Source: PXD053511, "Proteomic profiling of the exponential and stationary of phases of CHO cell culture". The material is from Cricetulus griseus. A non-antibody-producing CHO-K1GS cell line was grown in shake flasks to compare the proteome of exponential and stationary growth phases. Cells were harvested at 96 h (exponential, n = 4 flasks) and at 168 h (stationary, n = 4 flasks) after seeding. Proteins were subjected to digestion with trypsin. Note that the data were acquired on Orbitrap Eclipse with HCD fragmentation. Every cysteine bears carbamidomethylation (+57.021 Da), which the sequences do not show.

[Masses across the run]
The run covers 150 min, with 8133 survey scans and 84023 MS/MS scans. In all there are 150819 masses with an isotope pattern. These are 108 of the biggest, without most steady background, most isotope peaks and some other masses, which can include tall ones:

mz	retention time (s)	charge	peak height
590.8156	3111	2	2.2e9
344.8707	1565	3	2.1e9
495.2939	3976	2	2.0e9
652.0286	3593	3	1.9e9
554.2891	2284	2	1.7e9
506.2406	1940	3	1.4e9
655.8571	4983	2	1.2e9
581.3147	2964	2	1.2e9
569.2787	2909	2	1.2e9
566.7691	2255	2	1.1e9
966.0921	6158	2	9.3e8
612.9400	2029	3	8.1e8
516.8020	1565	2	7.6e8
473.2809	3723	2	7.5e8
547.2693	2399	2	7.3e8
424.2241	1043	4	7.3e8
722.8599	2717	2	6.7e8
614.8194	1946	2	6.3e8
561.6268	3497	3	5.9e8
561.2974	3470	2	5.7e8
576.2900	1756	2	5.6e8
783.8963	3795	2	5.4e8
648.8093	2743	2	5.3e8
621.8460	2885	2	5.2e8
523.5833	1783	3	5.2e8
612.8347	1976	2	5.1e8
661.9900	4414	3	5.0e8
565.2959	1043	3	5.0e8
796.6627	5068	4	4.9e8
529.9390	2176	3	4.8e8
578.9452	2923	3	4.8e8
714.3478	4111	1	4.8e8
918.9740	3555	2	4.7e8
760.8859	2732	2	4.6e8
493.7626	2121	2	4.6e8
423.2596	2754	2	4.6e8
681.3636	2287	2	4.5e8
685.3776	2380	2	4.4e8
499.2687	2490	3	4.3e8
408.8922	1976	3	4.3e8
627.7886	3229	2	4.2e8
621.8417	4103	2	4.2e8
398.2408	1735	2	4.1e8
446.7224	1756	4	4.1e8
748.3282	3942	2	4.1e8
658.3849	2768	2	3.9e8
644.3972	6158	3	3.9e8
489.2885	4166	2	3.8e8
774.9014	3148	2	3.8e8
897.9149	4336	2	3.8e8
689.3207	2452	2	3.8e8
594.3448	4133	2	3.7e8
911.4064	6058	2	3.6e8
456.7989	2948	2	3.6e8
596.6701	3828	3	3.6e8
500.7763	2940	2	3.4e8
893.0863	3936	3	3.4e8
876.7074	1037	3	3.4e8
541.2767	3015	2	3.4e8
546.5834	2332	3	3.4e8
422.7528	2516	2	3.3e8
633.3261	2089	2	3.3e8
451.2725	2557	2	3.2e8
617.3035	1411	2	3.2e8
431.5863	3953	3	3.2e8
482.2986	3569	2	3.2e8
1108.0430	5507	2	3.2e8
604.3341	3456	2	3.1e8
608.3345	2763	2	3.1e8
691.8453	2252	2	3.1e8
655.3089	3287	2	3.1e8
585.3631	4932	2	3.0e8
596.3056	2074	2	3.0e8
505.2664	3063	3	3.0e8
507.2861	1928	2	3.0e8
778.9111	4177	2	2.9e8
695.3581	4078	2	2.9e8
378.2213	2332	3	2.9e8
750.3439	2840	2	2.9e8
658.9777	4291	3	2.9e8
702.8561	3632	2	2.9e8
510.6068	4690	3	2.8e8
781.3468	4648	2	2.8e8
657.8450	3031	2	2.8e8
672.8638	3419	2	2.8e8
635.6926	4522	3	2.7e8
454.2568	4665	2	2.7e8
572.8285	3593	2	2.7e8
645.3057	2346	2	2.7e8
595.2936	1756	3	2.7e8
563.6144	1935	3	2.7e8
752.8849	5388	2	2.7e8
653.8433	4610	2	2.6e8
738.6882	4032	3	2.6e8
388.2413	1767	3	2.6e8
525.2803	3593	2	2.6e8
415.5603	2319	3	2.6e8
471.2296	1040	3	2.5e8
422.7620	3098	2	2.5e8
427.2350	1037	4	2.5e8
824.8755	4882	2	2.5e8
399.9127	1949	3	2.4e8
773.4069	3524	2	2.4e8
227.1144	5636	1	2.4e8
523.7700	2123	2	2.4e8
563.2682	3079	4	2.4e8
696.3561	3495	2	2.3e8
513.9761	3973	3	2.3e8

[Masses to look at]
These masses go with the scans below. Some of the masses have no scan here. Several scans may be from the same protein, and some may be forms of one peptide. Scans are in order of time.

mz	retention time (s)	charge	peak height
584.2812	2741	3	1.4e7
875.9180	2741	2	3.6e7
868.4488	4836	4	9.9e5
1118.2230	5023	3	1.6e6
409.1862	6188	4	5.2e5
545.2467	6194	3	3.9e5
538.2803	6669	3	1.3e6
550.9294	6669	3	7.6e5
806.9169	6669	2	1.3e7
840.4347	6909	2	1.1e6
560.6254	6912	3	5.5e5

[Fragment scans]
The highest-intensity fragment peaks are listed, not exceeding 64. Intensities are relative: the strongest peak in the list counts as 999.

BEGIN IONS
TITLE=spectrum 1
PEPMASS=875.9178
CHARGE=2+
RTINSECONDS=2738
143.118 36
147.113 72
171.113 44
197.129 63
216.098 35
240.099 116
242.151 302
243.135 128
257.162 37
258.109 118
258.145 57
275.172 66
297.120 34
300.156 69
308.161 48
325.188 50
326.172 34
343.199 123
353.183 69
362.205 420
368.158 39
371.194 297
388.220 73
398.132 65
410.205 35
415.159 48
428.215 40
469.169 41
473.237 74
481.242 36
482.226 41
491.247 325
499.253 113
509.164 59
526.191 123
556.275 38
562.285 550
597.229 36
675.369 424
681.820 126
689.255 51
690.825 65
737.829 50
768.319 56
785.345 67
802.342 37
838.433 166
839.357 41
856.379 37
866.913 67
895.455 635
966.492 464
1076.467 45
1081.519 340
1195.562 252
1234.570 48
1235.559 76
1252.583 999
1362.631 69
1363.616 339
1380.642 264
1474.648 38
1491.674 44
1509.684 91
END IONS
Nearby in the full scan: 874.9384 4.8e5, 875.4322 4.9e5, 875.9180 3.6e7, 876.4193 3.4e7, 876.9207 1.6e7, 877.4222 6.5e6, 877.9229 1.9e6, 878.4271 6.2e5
Peak labels:
143.118 internal GL-28
147.113 y1
171.113 internal GL
216.098 internal SQ
240.099 internal EQ-18
242.151 b3
243.135 internal LE
257.162 y2-18
258.109 internal EQ
258.145 y2-17
275.172 y2
300.156 internal GLE
343.199 a4
353.183 b4-18
362.205 y3
371.194 b4
415.159 internal QGND
428.215 internal GLEQ
473.237 y4-18
481.242 b5-18
482.226 b5-17
491.247 y4
499.253 b5
556.275 b6
562.285 y5
675.369 y6
681.820 y13-18(2+)
690.825 y13(2+)
768.319 b8-17
785.345 b8
838.433 y7
839.357 b9-17
856.379 b9
866.913 precursor-18(2+)
895.455 y8
966.492 y9
1076.467 b11
1081.519 y10
1195.562 y11
1234.570 y12-18
1235.559 y12-17
1252.583 y12
1362.631 y13-18
1363.616 y13-17
1380.642 y13
1491.674 y14-18
1509.684 y14
Candidate: AGLEQGNDAGYLAESQK (firm)

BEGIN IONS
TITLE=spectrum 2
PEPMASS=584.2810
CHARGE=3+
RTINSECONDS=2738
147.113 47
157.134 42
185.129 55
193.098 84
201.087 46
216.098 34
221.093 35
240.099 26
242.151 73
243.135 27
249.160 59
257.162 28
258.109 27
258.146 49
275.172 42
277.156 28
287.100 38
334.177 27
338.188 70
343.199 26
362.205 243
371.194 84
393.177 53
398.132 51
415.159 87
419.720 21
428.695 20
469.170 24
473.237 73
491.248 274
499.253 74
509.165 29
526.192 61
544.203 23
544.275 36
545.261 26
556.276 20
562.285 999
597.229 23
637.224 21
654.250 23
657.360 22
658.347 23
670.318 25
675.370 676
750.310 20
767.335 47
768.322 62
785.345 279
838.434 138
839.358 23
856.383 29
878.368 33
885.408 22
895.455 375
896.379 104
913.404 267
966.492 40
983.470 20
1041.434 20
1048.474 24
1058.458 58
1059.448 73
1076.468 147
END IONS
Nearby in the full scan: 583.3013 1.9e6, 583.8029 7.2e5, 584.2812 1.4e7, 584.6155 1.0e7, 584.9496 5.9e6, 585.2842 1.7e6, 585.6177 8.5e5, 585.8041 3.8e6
Same neutral mass as scan 1, in a different charge state and at about the same time. The peaks in common include that scan's y2, y3, y4, y5, y6, y7, y8 and y9.
Peak labels:
147.113 y1
157.134 internal LA-28
185.129 internal LA
193.098 internal GY-28
201.087 internal AE
216.098 internal SQ
221.093 internal GY
240.099 internal EQ-18
242.151 b3
243.135 internal LE
249.160 internal YL-28
257.162 y2-18
258.109 internal EQ
258.146 y2-17
275.172 y2
277.156 internal YL
287.100 internal GND
334.177 internal GYL
338.188 y6(2+)
343.199 a4
362.205 y3
371.194 b4
415.159 internal QGND
419.720 y7(2+)
473.237 y4-18
491.248 y4
499.253 b5
544.275 y5-18
545.261 y5-17
556.276 b6
562.285 y5
657.360 y6-18
658.347 y6-17
670.318 b7
675.370 y6
767.335 b8-18
768.322 b8-17
785.345 b8
838.434 y7
839.358 b9-17
856.383 b9
885.408 a10
895.455 y8
896.379 b10-17
913.404 b10
966.492 y9
1048.474 a11
1058.458 b11-18
1059.448 b11-17
1076.468 b11
Candidate: AGLEQGNDAGYLAESQK (firm)

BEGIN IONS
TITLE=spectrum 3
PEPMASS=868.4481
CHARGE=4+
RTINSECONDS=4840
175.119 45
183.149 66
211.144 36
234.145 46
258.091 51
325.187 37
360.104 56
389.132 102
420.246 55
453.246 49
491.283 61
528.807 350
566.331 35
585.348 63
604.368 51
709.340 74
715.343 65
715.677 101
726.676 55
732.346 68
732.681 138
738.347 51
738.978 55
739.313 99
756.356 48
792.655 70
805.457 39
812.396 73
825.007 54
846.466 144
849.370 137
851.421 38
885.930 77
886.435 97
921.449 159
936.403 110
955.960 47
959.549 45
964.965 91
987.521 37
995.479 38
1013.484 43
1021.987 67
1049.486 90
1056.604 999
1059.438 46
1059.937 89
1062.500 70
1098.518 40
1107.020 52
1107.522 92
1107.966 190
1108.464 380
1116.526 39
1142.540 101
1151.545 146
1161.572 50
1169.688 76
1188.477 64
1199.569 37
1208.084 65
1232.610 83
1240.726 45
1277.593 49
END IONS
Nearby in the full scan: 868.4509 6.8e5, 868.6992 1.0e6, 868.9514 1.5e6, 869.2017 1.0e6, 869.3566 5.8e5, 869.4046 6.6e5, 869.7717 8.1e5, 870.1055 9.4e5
Peak labels:
183.149 internal LP-28
211.144 internal LP
234.145 y2
325.187 internal PIN
420.246 y4
453.246 internal PINQ
491.283 y5
528.807 y10(2+)
566.331 internal PINQI
585.348 y11(2+)
604.368 y6
715.343 b19(3+)
715.677 b19(3+) iso1
812.396 b14(2+)
846.466 y8
885.930 b15(2+)
886.435 b15(2+) iso1
921.449 b16(2+)
955.960 b17-18(2+)
959.549 y9
964.965 b17(2+)
987.521 b9
1021.987 b18(2+)
1056.604 y10
1107.020 b20-18(2+)
1107.522 b20-17(2+)
1142.540 b21-18(2+)
1151.545 b21(2+)
1169.688 y11
1199.569 b22-17(2+)
1208.084 b22(2+)
1240.726 y12
Candidate: VLKEVEGMTPEHCIFASNTSALPINQIASVSK (firm)

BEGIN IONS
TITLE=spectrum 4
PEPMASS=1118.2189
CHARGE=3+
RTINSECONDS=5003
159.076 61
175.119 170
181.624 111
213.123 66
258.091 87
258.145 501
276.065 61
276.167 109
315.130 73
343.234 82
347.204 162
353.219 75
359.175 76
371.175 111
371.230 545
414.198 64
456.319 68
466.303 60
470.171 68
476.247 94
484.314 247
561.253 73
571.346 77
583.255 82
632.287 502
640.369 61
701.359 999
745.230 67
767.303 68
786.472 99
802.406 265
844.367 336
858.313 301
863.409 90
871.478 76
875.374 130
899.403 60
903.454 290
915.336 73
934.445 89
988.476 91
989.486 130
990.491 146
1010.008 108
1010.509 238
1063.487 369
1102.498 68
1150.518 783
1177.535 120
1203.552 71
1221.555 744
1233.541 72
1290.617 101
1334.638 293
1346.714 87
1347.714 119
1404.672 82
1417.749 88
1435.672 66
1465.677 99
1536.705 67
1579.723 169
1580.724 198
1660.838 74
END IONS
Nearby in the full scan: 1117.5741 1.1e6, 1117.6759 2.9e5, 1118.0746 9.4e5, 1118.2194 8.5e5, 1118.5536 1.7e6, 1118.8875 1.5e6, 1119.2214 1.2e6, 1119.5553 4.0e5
Peak labels:
159.076 b2
175.119 y1
258.145 b3
276.167 y2
315.130 internal AGAD
343.234 a4
347.204 y3
353.219 b4-18
359.175 internal INM
371.230 b4
414.198 internal ADIN
456.319 a5
466.303 b5-18
476.247 y4
484.314 b5
561.253 internal PGCFV
571.346 b6
632.287 internal PGCFVA
640.369 b7-18
701.359 y6
786.472 b8
802.406 y7
903.454 y8
1010.008 b20(2+)
1010.509 b20(2+) iso1
1063.487 y9
1150.518 y10
1203.552 y11-18
1221.555 y11
1334.638 y12
1346.714 b13
1347.714 b13 iso1
1417.749 b14
1465.677 y13
1579.723 y14
1580.724 y14 iso1
1660.838 b17
Candidate: SAVLISSKPGCFVAGADINMLASCTTPQEATR (firm)

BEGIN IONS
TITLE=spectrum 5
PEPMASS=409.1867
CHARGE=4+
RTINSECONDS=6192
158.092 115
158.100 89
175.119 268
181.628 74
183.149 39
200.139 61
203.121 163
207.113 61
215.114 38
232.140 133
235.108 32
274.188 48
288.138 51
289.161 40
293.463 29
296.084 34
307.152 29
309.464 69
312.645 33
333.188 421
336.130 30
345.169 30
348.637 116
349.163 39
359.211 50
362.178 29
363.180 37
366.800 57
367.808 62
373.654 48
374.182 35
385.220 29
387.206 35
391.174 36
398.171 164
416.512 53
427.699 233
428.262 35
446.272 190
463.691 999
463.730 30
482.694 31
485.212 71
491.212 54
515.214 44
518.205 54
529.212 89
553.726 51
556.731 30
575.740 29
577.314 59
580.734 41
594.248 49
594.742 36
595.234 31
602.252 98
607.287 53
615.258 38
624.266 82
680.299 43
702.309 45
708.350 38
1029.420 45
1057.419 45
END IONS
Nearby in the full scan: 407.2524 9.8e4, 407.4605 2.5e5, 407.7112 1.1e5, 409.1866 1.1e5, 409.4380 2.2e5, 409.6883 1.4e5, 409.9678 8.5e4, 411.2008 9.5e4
Peak labels:
158.092 y1-17
175.119 y1
203.121 a2
215.114 y2-17
232.140 y2
288.138 b3
289.161 y5(2+)
333.188 y3
359.211 a4
387.206 b4
428.262 y4-18
446.272 y4
575.740 y10(2+)
577.314 y5
615.258 y11-18(2+)
624.266 y11(2+)
702.309 y13(2+)
708.350 y6
1029.420 a10
1057.419 b10
Candidate: MVGVPAAFDMMLTGR with a calcium ion in place of two protons (+37.947 Da); the site is not settled (good)

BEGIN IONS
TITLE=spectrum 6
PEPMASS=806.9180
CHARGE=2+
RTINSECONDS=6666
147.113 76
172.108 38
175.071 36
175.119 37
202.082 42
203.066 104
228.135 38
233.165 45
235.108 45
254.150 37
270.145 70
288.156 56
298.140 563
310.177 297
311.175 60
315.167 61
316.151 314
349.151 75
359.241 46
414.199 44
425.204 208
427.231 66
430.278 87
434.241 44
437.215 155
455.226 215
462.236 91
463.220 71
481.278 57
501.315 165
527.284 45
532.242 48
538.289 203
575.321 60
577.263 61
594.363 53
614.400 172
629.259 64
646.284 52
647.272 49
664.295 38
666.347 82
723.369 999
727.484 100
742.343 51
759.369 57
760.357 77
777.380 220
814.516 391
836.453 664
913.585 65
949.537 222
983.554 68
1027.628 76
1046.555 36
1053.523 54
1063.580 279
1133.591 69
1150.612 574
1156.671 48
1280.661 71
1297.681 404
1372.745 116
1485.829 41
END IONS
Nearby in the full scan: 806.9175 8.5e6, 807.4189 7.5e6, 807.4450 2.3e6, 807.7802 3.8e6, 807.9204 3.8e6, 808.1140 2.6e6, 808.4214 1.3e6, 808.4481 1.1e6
Peak labels:
147.113 y1
175.071 a2
203.066 b2
228.135 internal NL
235.108 internal FS
288.156 a3
298.140 b3-18
310.177 y2
315.167 internal SNL
316.151 b3
349.151 internal FSN
414.199 internal GQLD
425.204 y3
462.236 internal IFSN
463.220 b4
532.242 b5-18
538.289 y4
646.284 b6-18
647.272 b6-17
664.295 b6
666.347 y5
723.369 y6
759.369 b7-18
760.357 b7-17
777.380 b7
836.453 y7
949.537 y8
1046.555 y9-17
1063.580 y9
1133.591 y10-17
1150.612 y10
1280.661 y11-17
1297.681 y11
Candidate: DSIFSNLIGQLDYK (firm)
Apparently also in the isolation window: GGSPGVPVNGLISEENVSLLAAALR [z=3] - y1 175.119, b3 202.082, y3 359.241, y4 430.278, b6 455.226, y5 501.315, y6 614.400, y7 727.484, y8 814.516, y9 913.585, y10 1027.628, y11 1156.671, y13 1372.745, y14 1485.829

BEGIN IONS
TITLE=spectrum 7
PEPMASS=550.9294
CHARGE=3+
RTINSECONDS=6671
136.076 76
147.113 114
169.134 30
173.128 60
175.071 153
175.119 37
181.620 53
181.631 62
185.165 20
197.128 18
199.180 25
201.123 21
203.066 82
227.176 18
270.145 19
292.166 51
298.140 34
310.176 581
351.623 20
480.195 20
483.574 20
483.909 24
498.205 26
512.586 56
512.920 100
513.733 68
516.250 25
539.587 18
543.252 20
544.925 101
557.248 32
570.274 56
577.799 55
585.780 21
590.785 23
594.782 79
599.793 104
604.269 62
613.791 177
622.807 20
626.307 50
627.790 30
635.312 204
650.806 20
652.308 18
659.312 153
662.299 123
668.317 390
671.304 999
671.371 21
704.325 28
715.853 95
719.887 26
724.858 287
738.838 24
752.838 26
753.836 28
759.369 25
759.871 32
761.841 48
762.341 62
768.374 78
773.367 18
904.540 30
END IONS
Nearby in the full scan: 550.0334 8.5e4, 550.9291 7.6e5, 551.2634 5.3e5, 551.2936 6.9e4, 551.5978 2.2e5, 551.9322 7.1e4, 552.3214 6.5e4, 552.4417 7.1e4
Peak labels:
136.076 imm. Y
147.113 y1
173.128 internal SI-28
175.071 a2
199.180 internal LI-28
201.123 internal SI
203.066 b2
227.176 internal LI
292.166 y2-18
298.140 b3-18
310.176 y2
483.574 y12(3+)
483.909 y12(3+) iso1
512.586 y13(3+)
512.920 y13(3+) iso1
544.925 precursor-18(3+)
585.780 y10-18(2+)
594.782 y10(2+)
659.312 y11-18(2+)
668.317 y11(2+)
715.853 y12-18(2+)
724.858 y12(2+)
759.369 b7-18
768.374 y13(2+)
Candidate: DSIFSNLIGQLDYK, carrying a calcium ion in place of two protons (+37.947 Da) at an undetermined site (tentative)

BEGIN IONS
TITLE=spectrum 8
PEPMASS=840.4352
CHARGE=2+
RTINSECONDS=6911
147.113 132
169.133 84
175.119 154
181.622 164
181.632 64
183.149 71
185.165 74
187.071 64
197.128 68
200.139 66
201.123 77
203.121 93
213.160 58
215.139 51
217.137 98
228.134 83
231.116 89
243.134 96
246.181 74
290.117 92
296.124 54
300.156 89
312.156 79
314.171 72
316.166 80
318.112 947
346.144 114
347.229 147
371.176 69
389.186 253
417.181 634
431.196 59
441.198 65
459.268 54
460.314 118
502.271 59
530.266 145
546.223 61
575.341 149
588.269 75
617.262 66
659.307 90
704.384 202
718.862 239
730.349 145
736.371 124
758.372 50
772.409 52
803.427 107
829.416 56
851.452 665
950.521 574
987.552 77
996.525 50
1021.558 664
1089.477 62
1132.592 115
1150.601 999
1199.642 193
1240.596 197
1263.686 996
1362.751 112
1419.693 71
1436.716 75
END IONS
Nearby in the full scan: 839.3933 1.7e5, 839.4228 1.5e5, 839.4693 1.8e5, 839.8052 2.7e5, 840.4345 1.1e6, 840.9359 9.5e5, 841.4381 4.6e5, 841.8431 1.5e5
Peak labels:
147.113 y1
185.165 internal VI-28
187.071 b2
197.128 internal LT-18
201.123 internal TV
203.121 internal MV-28
213.160 internal VI
215.139 internal LT
231.116 internal MV
243.134 internal IE
246.181 y2
290.117 a3
300.156 internal EAV
314.171 internal IEA
318.112 b3
346.144 internal DMV
347.229 y3
389.186 a4
417.181 b4
460.314 y4
502.271 a5
530.266 b5
575.341 y5
659.307 b6
704.384 y6
730.349 b7
829.416 b8
851.452 y7
950.521 y8
1021.558 y9
1132.592 y10-18
1150.601 y10
1263.686 y11
1362.751 y12
Candidate: ADMVIEAVFEDLTVK (firm)
Apparently also in the isolation window: MLPVDEFLPVMFDK [z=2] - y6 736.371, y8 996.525, y10 1240.596, y12 1436.716

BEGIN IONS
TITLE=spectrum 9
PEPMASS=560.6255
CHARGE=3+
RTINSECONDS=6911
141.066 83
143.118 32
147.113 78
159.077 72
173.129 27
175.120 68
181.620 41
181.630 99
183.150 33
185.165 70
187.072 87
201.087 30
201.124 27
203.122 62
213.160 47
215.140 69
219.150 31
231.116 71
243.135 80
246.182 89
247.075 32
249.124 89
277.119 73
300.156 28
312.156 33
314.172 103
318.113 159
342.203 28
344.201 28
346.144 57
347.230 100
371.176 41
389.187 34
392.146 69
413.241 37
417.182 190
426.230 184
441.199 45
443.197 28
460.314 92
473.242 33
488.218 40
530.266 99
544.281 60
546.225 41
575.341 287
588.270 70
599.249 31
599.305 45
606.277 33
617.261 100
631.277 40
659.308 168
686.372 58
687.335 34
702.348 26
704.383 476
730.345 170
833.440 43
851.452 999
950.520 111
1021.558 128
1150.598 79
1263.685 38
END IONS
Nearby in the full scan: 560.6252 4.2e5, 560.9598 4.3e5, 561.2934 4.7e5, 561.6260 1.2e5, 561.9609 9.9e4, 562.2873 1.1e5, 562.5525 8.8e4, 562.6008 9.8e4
The same neutral mass as scan 8, in a different charge state and at about the same time. Shared peaks include that scan's y4, y5, y6, y7, y8, y9, y10 and y11.
Peak labels:
147.113 y1
159.077 a2
173.129 internal TV-28
185.165 internal VI-28
187.072 b2
201.087 internal EA
201.124 internal TV
203.122 internal MV-28
213.160 internal VI
215.140 internal LT
231.116 internal MV
243.135 internal IE
246.182 y2
247.075 internal DM
249.124 internal FE-28
277.119 internal FE
300.156 internal EAV
314.172 internal IEA
318.113 b3
342.203 internal VIE
344.201 internal MVI
346.144 internal DMV
347.230 y3
389.187 a4
392.146 internal FED
413.241 internal VIEA
417.182 b4
426.230 y7(2+)
460.314 y4
473.242 internal MVIE
530.266 b5
575.341 y5
659.308 b6
686.372 y6-18
702.348 a7
704.383 y6
730.345 b7
833.440 y7-18
851.452 y7
950.520 y8
1021.558 y9
1150.598 y10
1263.685 y11
Candidate: ADMVIEAVFEDLTVK (firm)

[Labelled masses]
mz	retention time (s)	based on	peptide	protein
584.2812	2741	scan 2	AGLEQGNDAGYLAESQK	Hadha
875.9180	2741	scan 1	AGLEQGNDAGYLAESQK	Hadha
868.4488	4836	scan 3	VLKEVEGMTPEHCIFASNTSALPINQIASVSK	Hadha
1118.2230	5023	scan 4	SAVLISSKPGCFVAGADINMLASCTTPQEATR	Hadha
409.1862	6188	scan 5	MVGVPAAFDMMLTGR plus a calcium ion in place of two protons (+37.947 Da), site not determined	Hadha
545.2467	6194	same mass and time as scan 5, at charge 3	MVGVPAAFDMMLTGR, carrying a calcium ion in place of two protons (+37.947 Da) at an undetermined site	Hadha
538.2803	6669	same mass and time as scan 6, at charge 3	DSIFSNLIGQLDYK	Hadha
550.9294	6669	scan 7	DSIFSNLIGQLDYK and a calcium ion in place of two protons (+37.947 Da), position not fixed by the fragments (only a guess)	Hadha, if the peptide is right
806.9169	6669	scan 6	DSIFSNLIGQLDYK	Hadha
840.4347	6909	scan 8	ADMVIEAVFEDLTVK	Hadha
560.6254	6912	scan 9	ADMVIEAVFEDLTVK	Hadha

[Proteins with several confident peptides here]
- Scans 1, 2, 3, 4, 5, 6, 8 and 9: 6 peptides of Trifunctional enzyme subunit alpha, mitochondrial (Hadha, G3GXQ3). These scans cover residues 87-118, 191-205, 310-326, 423-436, 441-455 and 458-489 of its 763 residues. Scan 7 may belong here too.